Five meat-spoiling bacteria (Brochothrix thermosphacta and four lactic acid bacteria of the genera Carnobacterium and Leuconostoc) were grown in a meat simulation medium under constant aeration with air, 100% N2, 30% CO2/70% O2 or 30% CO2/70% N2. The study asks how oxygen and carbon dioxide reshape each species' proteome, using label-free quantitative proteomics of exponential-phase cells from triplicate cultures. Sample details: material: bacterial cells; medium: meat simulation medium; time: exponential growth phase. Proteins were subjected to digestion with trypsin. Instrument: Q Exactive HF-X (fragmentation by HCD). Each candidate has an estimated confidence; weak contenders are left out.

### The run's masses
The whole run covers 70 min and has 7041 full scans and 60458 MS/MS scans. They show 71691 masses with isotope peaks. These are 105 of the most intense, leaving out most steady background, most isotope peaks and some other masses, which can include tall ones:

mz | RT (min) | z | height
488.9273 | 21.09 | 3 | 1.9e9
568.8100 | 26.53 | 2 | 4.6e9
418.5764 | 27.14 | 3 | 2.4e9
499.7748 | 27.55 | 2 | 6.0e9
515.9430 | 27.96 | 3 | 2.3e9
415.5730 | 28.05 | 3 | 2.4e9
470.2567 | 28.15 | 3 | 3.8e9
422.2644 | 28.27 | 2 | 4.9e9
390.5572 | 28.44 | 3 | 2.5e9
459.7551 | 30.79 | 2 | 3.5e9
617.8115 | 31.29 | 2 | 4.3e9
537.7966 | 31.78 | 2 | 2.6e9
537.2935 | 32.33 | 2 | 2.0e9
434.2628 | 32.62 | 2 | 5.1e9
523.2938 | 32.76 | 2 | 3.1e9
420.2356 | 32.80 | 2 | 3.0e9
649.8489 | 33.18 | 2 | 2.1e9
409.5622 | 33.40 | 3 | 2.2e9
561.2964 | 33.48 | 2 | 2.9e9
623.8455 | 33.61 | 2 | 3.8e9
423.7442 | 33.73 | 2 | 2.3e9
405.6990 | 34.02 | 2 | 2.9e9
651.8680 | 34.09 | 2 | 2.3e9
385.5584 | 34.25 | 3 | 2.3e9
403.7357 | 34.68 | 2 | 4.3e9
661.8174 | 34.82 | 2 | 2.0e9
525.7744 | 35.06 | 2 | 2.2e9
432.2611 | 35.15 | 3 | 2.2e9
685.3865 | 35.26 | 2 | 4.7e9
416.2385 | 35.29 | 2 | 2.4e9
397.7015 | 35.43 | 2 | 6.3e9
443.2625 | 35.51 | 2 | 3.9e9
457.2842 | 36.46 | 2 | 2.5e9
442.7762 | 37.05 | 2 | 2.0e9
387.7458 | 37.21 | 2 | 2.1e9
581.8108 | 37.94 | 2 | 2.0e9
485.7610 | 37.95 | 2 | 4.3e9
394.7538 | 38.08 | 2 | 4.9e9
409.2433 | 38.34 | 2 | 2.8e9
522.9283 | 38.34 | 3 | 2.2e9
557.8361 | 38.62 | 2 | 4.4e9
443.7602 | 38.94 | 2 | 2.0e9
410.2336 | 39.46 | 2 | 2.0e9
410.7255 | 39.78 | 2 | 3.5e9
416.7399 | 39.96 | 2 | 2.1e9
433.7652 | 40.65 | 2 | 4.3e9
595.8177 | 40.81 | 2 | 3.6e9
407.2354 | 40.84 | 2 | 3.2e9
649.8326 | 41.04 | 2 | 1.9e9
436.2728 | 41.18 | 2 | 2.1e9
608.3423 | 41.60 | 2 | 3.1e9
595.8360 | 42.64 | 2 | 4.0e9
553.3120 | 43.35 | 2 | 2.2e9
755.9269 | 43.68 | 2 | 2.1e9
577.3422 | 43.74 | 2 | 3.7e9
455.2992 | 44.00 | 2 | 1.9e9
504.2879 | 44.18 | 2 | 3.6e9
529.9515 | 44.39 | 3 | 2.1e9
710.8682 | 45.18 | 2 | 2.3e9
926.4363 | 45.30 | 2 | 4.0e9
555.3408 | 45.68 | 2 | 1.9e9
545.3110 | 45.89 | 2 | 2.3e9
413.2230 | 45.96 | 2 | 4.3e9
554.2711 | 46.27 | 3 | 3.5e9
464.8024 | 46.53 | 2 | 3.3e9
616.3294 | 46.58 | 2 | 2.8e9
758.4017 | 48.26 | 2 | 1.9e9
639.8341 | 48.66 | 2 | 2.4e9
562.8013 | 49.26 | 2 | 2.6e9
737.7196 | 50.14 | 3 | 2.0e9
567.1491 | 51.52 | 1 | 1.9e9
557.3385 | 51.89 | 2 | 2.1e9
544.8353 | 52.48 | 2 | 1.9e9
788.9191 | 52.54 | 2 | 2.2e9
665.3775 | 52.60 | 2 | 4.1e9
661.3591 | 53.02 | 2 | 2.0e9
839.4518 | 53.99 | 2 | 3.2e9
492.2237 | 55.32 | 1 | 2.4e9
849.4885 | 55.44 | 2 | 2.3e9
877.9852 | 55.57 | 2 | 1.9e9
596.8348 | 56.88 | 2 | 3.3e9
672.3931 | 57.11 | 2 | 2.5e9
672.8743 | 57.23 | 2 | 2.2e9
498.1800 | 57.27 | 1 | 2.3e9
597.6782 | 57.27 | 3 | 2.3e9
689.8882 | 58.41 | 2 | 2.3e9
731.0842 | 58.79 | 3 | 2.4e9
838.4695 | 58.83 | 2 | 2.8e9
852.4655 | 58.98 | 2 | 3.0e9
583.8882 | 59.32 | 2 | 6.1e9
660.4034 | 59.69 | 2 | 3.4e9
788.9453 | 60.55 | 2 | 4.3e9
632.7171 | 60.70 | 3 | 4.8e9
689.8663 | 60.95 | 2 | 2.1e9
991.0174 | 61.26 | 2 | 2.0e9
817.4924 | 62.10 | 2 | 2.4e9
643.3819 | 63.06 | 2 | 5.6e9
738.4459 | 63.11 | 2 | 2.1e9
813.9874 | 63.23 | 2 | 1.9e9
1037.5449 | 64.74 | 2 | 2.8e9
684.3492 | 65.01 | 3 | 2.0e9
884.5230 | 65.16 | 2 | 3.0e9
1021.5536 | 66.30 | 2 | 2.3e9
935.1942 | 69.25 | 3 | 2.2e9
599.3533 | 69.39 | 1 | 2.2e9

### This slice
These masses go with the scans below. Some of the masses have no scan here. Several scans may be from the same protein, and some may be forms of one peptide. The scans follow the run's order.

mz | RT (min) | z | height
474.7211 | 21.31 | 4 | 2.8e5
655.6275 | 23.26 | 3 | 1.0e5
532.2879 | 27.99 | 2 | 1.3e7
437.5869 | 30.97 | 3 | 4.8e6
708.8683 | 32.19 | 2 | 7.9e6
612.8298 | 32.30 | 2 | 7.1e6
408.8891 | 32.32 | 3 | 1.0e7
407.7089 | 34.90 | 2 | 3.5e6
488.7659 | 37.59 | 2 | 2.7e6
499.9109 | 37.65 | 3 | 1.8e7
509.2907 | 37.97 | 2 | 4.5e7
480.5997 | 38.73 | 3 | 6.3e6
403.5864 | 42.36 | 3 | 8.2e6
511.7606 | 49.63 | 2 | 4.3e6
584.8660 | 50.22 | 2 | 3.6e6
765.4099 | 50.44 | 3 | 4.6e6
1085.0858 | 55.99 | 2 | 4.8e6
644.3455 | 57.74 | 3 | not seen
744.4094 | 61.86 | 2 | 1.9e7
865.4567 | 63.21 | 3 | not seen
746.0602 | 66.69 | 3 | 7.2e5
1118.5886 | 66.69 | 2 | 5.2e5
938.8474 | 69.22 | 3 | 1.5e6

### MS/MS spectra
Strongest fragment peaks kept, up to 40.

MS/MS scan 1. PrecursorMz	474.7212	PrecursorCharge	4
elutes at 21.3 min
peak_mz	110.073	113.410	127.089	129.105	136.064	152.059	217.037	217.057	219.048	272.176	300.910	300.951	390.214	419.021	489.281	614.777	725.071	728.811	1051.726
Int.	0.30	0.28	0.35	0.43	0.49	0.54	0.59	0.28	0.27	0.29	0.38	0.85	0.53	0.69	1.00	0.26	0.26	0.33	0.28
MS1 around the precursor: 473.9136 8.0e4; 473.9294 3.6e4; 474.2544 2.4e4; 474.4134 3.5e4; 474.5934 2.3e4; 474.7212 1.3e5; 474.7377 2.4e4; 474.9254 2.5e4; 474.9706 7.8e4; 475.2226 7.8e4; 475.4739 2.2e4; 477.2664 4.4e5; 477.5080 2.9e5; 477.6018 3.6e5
What it could be: unknown

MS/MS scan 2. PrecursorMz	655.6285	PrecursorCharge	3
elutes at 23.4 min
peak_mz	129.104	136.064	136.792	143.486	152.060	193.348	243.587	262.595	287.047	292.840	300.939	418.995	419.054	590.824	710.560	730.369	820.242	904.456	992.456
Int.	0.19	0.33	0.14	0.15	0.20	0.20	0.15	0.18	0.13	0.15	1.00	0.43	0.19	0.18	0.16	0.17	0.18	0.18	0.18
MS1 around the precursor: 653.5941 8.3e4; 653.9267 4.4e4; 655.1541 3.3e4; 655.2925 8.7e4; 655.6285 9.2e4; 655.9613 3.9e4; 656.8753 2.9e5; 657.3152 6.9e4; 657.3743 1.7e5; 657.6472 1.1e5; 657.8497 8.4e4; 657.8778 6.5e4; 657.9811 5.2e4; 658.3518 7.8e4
What it could be: no peptide assigned

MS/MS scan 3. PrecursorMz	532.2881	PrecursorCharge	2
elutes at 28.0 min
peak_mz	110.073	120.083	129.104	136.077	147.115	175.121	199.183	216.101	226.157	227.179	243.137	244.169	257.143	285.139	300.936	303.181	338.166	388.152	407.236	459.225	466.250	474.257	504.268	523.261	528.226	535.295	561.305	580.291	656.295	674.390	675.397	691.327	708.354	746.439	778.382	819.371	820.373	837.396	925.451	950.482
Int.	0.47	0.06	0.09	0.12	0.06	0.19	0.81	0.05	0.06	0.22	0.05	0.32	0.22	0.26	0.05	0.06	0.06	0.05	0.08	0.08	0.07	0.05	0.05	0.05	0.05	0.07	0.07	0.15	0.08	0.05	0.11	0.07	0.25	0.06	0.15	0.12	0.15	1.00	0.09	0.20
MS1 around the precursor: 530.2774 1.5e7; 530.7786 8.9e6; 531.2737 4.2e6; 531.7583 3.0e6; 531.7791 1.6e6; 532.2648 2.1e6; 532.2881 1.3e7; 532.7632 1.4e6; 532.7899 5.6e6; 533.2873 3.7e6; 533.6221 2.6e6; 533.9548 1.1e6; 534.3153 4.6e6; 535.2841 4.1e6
What it could be:
1) IIEQNYQR: near certain
From: Exodeoxyribonuclease 7 large subunit (xseA, A0A291KHF5)
Fragment ions:
* 837.396 = y6
* 199.183 = a2
* 708.354 = y5
* 227.179 = b2
* 950.482 = y7
* 175.121 = y1
* 820.373 = y6-NH3
* 580.291 = y4
* 136.077 = immonium Y
* 466.250 = y3
* 691.327 = y5-NH3
* 303.181 = y2
* 243.137 = IE internal

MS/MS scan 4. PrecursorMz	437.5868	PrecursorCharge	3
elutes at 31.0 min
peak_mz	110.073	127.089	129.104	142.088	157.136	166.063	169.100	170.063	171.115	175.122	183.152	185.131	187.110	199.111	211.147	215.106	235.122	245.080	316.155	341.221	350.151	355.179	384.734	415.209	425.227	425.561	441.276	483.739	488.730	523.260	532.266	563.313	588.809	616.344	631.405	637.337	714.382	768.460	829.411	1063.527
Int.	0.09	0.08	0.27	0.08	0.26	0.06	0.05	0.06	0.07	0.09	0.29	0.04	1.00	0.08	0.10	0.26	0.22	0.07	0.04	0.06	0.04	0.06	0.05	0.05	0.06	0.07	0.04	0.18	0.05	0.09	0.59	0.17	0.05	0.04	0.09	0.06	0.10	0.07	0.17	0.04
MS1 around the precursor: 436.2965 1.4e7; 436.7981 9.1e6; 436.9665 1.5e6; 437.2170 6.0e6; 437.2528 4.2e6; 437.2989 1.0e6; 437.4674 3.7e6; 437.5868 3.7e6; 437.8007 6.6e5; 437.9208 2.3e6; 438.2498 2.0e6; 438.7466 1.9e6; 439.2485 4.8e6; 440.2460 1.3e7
What it could be:
1) AIDEISHQIKR picked at isotope +1: likely
From: Exodeoxyribonuclease 7 large subunit (xseA, A0A291KHF5), if the peptide is right
Fragment ions:
* 157.136 = a2
* 563.313 = y9^2
* 110.073 = immonium H
* 175.122 = y1
* 768.460 = y6
* 341.221 = y5^2
* 384.734 = y6^2
* 185.131 = b2
* 441.276 = y7^2

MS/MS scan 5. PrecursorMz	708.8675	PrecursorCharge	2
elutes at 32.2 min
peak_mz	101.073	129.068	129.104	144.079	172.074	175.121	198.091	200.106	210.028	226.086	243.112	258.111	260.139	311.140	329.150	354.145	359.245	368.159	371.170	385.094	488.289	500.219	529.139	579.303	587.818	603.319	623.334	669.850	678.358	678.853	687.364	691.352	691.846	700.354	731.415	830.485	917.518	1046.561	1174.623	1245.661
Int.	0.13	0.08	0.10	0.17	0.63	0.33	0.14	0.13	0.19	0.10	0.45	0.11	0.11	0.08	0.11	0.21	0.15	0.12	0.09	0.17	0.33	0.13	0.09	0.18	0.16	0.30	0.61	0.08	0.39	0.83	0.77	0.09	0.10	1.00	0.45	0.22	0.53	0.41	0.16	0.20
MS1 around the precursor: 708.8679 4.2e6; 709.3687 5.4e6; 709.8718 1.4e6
What it could be: unassigned

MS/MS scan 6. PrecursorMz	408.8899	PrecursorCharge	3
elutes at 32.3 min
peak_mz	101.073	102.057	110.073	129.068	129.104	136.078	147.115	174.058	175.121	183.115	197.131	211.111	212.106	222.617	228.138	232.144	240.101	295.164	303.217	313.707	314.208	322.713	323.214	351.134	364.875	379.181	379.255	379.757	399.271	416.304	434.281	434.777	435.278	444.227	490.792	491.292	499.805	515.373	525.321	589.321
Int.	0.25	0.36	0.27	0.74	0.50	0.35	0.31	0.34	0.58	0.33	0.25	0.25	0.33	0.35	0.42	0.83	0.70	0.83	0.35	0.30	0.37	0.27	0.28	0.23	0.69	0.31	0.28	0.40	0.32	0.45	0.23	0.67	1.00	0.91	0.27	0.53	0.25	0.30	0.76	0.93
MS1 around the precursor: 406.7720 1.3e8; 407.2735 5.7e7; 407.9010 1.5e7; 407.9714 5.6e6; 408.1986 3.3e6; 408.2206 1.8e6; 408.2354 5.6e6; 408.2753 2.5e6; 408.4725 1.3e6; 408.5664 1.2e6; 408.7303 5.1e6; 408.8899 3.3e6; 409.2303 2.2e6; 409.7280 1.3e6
What it could be:
1) QHSTTILPDGR: very likely
From: DNA mismatch repair protein MutH (CNY62_00600, A0A291KD57)
Fragment ions:
* 444.227 = y4
* 232.144 = y2
* 175.121 = y1
* 222.617 = y4^2
* 110.073 = immonium H
* 101.073 = a1

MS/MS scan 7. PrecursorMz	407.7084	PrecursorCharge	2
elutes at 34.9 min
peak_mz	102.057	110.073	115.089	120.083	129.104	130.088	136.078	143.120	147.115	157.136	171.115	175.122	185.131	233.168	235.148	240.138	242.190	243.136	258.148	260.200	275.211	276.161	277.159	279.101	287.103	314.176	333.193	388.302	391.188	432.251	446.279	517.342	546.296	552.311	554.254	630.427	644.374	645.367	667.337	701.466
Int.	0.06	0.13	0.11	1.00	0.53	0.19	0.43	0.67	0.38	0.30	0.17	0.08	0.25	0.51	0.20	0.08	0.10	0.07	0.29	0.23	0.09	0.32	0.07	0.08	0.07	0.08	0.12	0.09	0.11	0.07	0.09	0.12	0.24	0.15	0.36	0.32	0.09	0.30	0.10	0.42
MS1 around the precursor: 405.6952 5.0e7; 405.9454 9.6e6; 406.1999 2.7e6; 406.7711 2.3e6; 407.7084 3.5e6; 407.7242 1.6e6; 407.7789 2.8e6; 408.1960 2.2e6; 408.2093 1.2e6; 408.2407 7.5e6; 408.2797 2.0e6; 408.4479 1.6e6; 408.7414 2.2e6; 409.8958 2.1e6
What it could be: unidentified

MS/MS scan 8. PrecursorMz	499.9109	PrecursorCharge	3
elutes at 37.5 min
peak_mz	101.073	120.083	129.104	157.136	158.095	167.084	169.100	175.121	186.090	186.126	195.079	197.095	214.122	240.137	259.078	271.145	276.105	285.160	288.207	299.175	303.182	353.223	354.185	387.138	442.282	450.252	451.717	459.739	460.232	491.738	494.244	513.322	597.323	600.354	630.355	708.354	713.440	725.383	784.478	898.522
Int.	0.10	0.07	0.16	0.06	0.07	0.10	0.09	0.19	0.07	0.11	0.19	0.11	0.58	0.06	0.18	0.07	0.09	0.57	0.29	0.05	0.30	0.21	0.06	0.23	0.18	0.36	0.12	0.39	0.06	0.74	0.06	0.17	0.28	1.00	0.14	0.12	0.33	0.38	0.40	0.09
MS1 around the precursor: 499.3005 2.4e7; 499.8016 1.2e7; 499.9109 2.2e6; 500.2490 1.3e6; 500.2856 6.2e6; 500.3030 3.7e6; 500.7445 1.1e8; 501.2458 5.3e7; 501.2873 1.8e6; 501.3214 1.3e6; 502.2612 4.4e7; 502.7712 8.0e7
What it could be:
1) INEEKENFGFDR: toss-up
From: Putative pre-16S rRNA nuclease (rsmF, A0A1D2KAB7), if the peptide is right
Fragment ions:
* 175.121 = y1
* 158.095 = y1-NH3
* 120.083 = immonium F
* 494.244 = y4

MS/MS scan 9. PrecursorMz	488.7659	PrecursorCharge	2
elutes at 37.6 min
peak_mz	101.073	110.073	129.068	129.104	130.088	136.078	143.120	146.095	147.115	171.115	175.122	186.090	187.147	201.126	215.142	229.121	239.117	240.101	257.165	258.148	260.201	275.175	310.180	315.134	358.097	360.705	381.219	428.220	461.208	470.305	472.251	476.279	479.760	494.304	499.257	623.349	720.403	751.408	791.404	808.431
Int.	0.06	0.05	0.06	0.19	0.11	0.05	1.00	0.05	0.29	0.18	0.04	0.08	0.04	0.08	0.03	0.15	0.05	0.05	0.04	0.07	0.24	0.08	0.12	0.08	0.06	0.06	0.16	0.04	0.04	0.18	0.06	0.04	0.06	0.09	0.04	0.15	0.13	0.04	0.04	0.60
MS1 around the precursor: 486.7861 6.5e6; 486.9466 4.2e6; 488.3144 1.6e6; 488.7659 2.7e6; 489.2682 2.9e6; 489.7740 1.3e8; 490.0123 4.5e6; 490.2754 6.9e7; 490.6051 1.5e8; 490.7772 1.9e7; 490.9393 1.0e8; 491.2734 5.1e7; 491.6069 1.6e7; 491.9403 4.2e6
What it could be:
1) QQPFSEIK: near certain
From: DNA mismatch repair protein MutH (CNY62_00600, A0A291KD57)
Fragment ions:
* 147.115 = y1
* 260.201 = y2
* 129.104 = y1-H2O
* 623.349 = y5
* 720.403 = y6
* 130.088 = y1-NH3
* 101.073 = a1
* 360.705 = y6^2
* 479.760 = prec-H2O^2
* 239.117 = b2-H2O
* 240.101 = b2-NH3
* 461.208 = PFSE internal
* 476.279 = y4

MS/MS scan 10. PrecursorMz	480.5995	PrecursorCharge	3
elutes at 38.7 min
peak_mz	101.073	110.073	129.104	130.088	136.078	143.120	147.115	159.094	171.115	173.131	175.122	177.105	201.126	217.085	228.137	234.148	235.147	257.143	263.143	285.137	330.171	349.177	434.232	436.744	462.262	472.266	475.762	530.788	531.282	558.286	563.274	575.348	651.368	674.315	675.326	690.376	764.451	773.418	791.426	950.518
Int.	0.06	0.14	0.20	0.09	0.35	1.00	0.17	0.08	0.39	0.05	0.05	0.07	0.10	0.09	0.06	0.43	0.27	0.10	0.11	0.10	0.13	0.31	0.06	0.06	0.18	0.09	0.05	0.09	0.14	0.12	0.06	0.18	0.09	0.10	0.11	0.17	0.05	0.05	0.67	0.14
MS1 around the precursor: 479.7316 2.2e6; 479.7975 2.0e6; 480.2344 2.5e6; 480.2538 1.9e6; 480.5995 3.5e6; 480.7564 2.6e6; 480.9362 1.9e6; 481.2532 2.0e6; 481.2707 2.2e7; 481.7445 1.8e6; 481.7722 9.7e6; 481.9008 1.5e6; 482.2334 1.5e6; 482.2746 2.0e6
What it could be:
1) VYVQGEISNFKR: very likely
From: Exodeoxyribonuclease 7 large subunit (xseA, A0A291KHF5)
Fragment ions:
* 136.078 = immonium Y
* 235.147 = a2
* 950.518 = y8
* 531.282 = y9-NH3^2
* 263.143 = b2
* 651.368 = y5
* 472.266 = b4-H2O
* 530.788 = y9-H2O^2
* 101.073 = immonium Q
* 175.122 = y1
* 764.451 = y6
* 475.762 = y8^2

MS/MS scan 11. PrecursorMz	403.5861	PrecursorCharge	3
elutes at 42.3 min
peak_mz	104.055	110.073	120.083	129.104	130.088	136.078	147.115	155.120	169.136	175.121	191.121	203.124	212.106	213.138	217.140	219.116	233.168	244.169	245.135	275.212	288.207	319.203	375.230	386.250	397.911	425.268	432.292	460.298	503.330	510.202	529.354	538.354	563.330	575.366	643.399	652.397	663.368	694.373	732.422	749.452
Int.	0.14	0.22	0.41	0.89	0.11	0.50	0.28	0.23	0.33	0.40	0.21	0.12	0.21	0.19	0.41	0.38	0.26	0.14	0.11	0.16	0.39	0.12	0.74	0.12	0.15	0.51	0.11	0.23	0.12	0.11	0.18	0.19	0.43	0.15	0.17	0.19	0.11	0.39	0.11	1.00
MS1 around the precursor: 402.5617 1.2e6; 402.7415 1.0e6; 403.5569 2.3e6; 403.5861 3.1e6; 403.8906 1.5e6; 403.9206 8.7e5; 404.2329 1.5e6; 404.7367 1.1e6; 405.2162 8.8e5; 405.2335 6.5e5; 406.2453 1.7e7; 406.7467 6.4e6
What it could be:
1) KAFIPNIHIR: near certain
From: DNA mismatch repair protein MutH (CNY62_00600, A0A291KD57)
Fragment ions:
* 749.452 = y6
* 375.230 = y6^2
* 425.268 = y3
* 120.083 = immonium F
* 175.121 = y1
* 288.207 = y2
* 219.116 = AF internal
* 460.298 = b4
* 110.073 = immonium H
* 191.121 = AF-CO internal
* 212.106 = PN internal
* 538.354 = y4
* 652.397 = y5
* 213.138 = y3^2
* 397.911 = prec-NH3^3
* 732.422 = y6-NH3

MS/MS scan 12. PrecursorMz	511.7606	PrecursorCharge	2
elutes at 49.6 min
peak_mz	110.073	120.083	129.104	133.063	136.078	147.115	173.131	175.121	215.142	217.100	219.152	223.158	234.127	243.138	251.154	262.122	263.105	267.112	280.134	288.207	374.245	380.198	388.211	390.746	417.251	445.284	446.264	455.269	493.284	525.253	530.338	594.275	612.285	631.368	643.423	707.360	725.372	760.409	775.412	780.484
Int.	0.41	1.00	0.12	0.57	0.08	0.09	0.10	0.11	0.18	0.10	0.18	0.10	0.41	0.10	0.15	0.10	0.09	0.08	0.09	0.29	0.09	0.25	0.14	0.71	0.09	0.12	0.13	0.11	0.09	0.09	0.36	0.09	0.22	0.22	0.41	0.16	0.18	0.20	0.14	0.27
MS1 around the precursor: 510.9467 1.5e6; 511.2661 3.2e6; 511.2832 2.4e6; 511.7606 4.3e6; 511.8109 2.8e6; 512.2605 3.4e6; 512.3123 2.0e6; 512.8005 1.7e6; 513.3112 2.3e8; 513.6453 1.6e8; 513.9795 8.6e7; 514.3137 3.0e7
What it could be:
1) EYIHSLFN: very likely
From: DNA mismatch repair protein MutH (CNY62_00600, A0A291KD57)
Fragment ions:
* 120.083 = immonium F
* 133.063 = y1
* 110.073 = immonium H
* 612.285 = b5-H2O
* 725.372 = b6-H2O
* 525.253 = b4-H2O
* 280.134 = y2
* 263.105 = y2-NH3
* 136.078 = immonium Y

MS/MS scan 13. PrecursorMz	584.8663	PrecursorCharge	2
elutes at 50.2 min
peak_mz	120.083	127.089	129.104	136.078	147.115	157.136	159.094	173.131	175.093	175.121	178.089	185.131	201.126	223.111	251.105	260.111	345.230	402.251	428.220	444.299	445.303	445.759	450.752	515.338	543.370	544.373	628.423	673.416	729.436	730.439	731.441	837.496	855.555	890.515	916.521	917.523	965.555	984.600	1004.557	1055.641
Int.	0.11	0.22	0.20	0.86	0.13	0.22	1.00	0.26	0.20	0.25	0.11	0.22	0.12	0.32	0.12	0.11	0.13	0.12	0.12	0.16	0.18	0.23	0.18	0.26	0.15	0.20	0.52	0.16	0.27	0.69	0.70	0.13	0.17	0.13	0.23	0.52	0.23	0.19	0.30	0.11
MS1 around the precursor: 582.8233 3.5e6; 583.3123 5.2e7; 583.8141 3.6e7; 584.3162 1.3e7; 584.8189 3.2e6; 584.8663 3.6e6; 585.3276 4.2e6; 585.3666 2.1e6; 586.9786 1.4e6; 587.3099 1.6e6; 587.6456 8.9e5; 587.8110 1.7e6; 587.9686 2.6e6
What it could be:
1) IAENIIILNR: near certain
From: Uncharacterized protein (CNY62_07655, A0A1D2LNY8)
Fragment ions:
* 628.423 = y5
* 515.338 = y4
* 175.121 = y1
* 185.131 = b2
* 157.136 = a2
* 984.600 = y8
* 855.555 = y7
* 428.220 = b4
* 402.251 = y3
* 1055.641 = y9
Probably co-isolated: YSWGEVVAVR, charge 2, m/z 583.31; its peaks: b2 251.105, y3 345.230, y4 444.299, y5 543.370, y7 729.436

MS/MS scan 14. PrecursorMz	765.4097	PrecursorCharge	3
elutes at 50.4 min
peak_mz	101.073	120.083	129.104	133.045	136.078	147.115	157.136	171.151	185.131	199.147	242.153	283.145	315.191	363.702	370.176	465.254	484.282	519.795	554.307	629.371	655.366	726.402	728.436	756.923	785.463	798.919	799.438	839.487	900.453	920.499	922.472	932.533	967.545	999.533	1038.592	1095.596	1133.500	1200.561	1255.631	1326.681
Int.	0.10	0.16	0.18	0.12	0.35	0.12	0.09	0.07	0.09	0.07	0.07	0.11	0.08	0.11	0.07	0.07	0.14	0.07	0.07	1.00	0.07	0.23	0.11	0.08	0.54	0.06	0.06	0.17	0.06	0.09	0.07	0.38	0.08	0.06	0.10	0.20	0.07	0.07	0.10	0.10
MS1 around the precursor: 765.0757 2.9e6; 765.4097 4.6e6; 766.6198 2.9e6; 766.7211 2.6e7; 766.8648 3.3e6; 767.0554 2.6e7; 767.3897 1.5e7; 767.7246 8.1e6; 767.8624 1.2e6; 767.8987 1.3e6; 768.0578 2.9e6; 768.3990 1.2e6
What it could be:
1) NKGALGNAIQAC[Carbamidomethyl]YFGVPANSIK picked at isotope +1: near certain
From: DNA mismatch repair protein MutH (CNY62_00600, A0A291KD57)
Fragment ions:
* 629.371 = y6
* 785.463 = y8
* 932.533 = y9
* 136.078 = immonium Y
* 726.402 = b8
* 1095.596 = y10
* 129.104 = y1-H2O
* 839.487 = b9
* 120.083 = immonium F
* 484.282 = b10^2
* 133.045 = immonium C(cam)
* 147.115 = y1
* 728.436 = y7
* 283.145 = b3-NH3
* 363.702 = b8^2
* 1255.631 = y11
* 1326.681 = y12
* 101.073 = immonium Q
* 1038.592 = b11
* 185.131 = AL internal
* 157.136 = AL-CO internal
* 967.545 = b10
* 315.191 = y6^2
* 370.176 = PANS internal
* 655.366 = b7
* 519.795 = b11^2
* 242.153 = IQ internal

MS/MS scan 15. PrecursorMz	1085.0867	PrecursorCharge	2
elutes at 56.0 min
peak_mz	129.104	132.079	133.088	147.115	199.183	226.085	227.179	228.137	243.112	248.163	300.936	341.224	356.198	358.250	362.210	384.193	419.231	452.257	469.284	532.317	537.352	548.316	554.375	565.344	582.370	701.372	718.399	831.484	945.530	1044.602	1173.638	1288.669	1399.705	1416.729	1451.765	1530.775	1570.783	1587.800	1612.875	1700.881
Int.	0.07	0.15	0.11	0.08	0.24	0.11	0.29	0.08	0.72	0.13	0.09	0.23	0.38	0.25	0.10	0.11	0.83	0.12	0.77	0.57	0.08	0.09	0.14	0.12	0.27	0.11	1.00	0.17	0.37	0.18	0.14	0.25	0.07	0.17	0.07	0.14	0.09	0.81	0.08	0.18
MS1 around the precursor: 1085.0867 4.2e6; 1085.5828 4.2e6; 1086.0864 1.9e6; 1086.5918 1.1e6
What it could be:
1) LINQIGNQDEVNIWLGNTK: near certain
From: DNA mismatch repair protein MutH (CNY62_00600, A0A291KD57)
Fragment ions:
* 718.399 = y6
* 419.231 = y4
* 1587.800 = y14
* 469.284 = b4
* 243.112 = NQ internal
* 532.317 = y5
* 356.198 = INQ internal
* 945.530 = y8
* 227.179 = b2
* 582.370 = b5
* 1288.669 = y11
* 199.183 = a2
* 341.224 = b3
* 1700.881 = y15
* 1044.602 = y9
* 1416.729 = y12
* 831.484 = y7
* 1173.638 = y10
* 1530.775 = y13
* 554.375 = a5
* 248.163 = y2
* 452.257 = b4-NH3
* 565.344 = b5-NH3
* 701.372 = y6-NH3
* 362.210 = y3
* 1570.783 = y14-NH3
* 147.115 = y1
* 228.137 = IN internal
* 129.104 = y1-H2O
* 1399.705 = y12-NH3
* 1451.765 = b13

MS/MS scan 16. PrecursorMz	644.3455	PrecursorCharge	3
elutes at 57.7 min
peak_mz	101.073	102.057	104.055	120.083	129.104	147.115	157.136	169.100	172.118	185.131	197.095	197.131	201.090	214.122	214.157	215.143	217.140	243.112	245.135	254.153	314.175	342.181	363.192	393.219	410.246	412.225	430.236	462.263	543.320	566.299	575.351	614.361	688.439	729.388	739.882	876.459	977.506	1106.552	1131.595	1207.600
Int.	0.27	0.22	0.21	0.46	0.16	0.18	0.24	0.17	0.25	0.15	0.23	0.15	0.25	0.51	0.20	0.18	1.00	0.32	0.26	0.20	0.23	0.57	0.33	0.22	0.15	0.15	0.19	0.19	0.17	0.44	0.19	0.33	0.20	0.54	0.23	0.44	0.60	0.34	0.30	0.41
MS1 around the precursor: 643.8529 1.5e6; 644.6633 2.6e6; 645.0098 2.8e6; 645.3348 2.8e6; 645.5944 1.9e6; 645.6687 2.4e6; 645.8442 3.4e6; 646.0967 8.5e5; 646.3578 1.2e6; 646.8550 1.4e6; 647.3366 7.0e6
What it could be: unidentified

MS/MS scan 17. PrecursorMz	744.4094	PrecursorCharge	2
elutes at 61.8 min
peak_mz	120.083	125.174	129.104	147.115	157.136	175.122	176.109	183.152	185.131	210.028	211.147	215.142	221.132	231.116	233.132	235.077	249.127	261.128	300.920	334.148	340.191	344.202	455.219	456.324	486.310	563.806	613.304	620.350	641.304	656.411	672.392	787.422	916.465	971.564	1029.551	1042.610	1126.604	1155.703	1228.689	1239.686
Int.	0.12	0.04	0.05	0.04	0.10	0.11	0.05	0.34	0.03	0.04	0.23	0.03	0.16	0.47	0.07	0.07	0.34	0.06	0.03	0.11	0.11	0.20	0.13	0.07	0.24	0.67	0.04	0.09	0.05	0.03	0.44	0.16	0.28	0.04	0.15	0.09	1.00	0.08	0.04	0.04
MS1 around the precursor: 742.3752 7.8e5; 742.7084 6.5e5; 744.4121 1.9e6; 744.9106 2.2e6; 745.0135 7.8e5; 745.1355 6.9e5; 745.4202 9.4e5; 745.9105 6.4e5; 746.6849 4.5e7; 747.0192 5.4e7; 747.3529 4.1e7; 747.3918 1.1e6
What it could be:
1) FTIPLEDWPTIR: near certain
From: DNA mismatch repair protein MutH (CNY62_00600, A0A291KD57)
Fragment ions:
* 1126.604 = y9
* 563.806 = y9^2
* 231.116 = b2-H2O
* 672.392 = y5
* 249.127 = b2
* 183.152 = IP-CO internal
* 916.465 = y7
* 486.310 = y4
* 211.147 = IP internal
* 344.202 = b3-H2O
* 787.422 = y6
* 221.132 = a2
* 1029.551 = y8
* 455.219 = PLED internal
* 120.083 = immonium F
* 175.122 = y1
* 340.191 = PLE internal
* 620.350 = y10^2
* 641.304 = PLEDW internal
* 1239.686 = y10
* 215.142 = TI internal

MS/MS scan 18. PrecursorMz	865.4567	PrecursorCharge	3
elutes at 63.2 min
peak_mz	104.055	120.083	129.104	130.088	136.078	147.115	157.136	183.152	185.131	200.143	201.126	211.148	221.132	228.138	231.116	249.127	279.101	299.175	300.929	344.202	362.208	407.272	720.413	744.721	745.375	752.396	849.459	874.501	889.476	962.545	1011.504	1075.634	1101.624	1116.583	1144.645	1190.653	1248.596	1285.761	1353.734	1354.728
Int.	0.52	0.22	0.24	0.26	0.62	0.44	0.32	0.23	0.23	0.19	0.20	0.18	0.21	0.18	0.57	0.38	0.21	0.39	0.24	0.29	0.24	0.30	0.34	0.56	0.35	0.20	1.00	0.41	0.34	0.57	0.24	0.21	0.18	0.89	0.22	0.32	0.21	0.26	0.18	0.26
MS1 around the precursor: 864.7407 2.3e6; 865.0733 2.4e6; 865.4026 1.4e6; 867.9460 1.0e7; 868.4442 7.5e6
What it could be:
1) FTIPLEDWPTIREDYEIITNK picked at isotope +1: very likely
From: DNA mismatch repair protein MutH (CNY62_00600, A0A291KD57)
Fragment ions:
* 1116.583 = b18^2
* 136.078 = immonium Y
* 231.116 = b2-H2O
* 744.721 = y18^3
* 147.115 = y1
* 249.127 = b2
* 889.476 = y14^2
* 344.202 = b3-H2O
* 130.088 = y1-NH3
* 129.104 = y1-H2O
* 1011.504 = y16^2
* 362.208 = b3
* 120.083 = immonium F
* 221.132 = a2

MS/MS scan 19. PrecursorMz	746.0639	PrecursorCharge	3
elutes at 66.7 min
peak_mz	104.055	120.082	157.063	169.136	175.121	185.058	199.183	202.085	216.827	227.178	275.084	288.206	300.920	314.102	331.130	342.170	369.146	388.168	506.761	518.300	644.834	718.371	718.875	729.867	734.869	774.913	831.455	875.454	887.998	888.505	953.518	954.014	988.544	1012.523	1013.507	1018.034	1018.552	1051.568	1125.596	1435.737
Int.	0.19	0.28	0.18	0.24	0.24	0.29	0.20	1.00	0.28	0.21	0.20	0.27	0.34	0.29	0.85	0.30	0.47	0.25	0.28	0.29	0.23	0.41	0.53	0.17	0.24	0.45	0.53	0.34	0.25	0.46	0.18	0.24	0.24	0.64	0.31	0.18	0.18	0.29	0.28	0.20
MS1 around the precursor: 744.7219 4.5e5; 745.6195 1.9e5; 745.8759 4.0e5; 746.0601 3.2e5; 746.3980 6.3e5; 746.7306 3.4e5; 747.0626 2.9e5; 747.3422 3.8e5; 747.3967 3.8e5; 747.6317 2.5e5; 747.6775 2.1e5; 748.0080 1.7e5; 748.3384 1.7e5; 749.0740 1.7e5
What it could be:
1) SNEMLLIFYLHELDTEIR: near certain
From: DNA mismatch repair protein MutH (CNY62_00600, A0A291KD57)
Fragment ions:
* 202.085 = b2
* 331.130 = b3
* 1012.523 = y8
* 718.875 = y11^2 13C
* 831.455 = y13^2
* 888.505 = y14^2 13C
* 774.913 = y12^2
* 718.371 = y11^2
* 875.454 = y7
* 314.102 = b3-NH3
* 185.058 = b2-NH3
* 518.300 = y4
* 506.761 = y8^2
* 120.082 = immonium F
* 1125.596 = y9
* 288.206 = y2
* 887.998 = y14^2
* 175.121 = y1
* 954.014 = y15^2 13C
* 644.834 = y10^2
* 227.178 = LL internal
* 199.183 = LL-CO internal
* 1435.737 = y11
* 104.055 = immonium M
* 953.518 = y15^2
* 1018.034 = y16^2

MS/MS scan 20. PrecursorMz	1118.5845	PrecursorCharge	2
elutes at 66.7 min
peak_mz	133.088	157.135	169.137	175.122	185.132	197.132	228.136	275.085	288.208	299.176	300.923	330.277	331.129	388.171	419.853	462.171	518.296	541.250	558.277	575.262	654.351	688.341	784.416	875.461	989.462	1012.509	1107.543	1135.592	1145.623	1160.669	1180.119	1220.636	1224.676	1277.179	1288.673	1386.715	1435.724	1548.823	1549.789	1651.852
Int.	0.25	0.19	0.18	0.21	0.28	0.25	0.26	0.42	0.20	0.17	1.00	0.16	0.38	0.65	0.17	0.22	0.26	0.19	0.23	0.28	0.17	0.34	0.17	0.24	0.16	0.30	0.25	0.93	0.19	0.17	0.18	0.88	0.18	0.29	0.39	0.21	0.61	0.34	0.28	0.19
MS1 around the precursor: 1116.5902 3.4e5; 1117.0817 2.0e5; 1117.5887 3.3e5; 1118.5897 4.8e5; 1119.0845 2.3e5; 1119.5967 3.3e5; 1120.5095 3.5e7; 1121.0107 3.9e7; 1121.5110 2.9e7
The same neutral mass as scan 19, at another charge and at about the same time. Shared peaks include scan 19's b3, y1, y2, y4, y7, y8 and y11.
What it could be:
1) SNEMLLIFYLHELDTEIR: near certain
From: DNA mismatch repair protein MutH (CNY62_00600, A0A291KD57)
Fragment ions:
* 1435.724 = y11
* 1288.673 = y10
* 331.129 = b3
* 688.341 = b6
* 1548.823 = y12
* 1012.509 = y8
* 575.262 = b5
* 518.296 = y4
* 875.461 = y7
* 462.171 = b4
* 175.122 = y1
* 288.208 = y2

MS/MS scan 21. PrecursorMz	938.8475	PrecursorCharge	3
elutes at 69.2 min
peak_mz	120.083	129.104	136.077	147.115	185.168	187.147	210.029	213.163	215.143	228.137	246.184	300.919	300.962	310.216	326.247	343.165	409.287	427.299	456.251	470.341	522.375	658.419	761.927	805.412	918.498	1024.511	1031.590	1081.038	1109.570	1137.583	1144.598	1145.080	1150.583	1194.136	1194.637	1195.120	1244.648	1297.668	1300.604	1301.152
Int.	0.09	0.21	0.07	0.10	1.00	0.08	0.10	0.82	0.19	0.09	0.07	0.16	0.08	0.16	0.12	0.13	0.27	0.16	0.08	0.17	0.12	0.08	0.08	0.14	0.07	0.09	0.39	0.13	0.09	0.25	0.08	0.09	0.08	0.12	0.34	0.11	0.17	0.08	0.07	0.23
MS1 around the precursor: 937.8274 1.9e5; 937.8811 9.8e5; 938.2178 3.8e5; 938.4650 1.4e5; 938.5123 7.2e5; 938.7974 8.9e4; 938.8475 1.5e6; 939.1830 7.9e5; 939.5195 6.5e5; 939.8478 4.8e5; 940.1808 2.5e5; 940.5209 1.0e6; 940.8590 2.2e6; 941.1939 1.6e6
What it could be:
1) LVLTIINYMEDWKYPFETSPLIK picked at isotope +1: near certain
From: DNA mismatch repair protein MutH (CNY62_00600, A0A291KD57)
Fragment ions:
* 185.168 = a2
* 213.163 = b2
* 1031.590 = y9
* 1194.637 = y19^2 13C
* 409.287 = b4-H2O
* 1137.583 = y18^2
* 129.104 = y1-H2O
* 215.143 = LT internal
* 1244.648 = y20^2
* 470.341 = y4
* 427.299 = b4
* 1081.038 = y17^2
* 522.375 = b5-H2O
* 326.247 = b3
* 1194.136 = y19^2
* 147.115 = y1
* 228.137 = IN internal
* 120.083 = immonium F
* 187.147 = y3^2
* 658.419 = y6
* 136.077 = immonium Y

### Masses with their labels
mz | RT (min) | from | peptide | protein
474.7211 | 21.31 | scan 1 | unknown | -
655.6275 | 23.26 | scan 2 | unknown | -
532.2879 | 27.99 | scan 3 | IIEQNYQR | xseA
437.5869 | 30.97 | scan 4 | AIDEISHQIKR picked at isotope +1 (uncertain) | xseA, if the peptide is right
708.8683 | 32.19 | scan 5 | unknown | -
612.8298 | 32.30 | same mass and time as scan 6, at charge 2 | QHSTTILPDGR | DNA mismatch repair protein MutH (A0A291KD57)
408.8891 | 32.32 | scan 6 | QHSTTILPDGR | DNA mismatch repair protein MutH (A0A291KD57)
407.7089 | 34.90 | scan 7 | unknown | -
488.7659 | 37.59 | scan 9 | QQPFSEIK | DNA mismatch repair protein MutH (A0A291KD57)
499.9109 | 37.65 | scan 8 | INEEKENFGFDR (uncertain) | rsmF, if the peptide is right
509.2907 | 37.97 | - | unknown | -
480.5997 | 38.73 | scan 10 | VYVQGEISNFKR | xseA
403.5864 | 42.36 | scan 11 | KAFIPNIHIR | DNA mismatch repair protein MutH (A0A291KD57)
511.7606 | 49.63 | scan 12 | EYIHSLFN | DNA mismatch repair protein MutH (A0A291KD57)
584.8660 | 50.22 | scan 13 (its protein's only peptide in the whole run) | IAENIIILNR | Uncharacterized protein (A0A1D2LNY8) (rests on one peptide)
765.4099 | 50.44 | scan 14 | NKGALGNAIQAC[Carbamidomethyl]YFGVPANSIK picked at isotope +1 | DNA mismatch repair protein MutH (A0A291KD57)
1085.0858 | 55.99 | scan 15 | LINQIGNQDEVNIWLGNTK | DNA mismatch repair protein MutH (A0A291KD57)
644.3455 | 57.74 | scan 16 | unknown | -
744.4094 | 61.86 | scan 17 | FTIPLEDWPTIR | DNA mismatch repair protein MutH (A0A291KD57)
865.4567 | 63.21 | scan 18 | FTIPLEDWPTIREDYEIITNK picked at isotope +1 | DNA mismatch repair protein MutH (A0A291KD57)
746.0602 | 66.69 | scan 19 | SNEMLLIFYLHELDTEIR | DNA mismatch repair protein MutH (A0A291KD57)
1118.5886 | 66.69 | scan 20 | SNEMLLIFYLHELDTEIR | DNA mismatch repair protein MutH (A0A291KD57)
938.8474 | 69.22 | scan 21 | LVLTIINYMEDWKYPFETSPLIK picked at isotope +1 | DNA mismatch repair protein MutH (A0A291KD57)

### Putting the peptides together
- Scans 3 and 10: 2 peptides of Exodeoxyribonuclease 7 large subunit (xseA, A0A291KHF5). These scans cover residues 33-44 and 315-322 of its 455 residues. Scan 4 may belong here too.
- Scans 6, 9, 11, 12, 14, 15, 17, 18, 19, 20 and 21: 10 peptides of DNA mismatch repair protein MutH (CNY62_00600, A0A291KD57). These scans cover residues 40-80, 116-138, 140-157, 167-187, 219-226, 439-448, 454-464 and 476-483 of its 483 residues.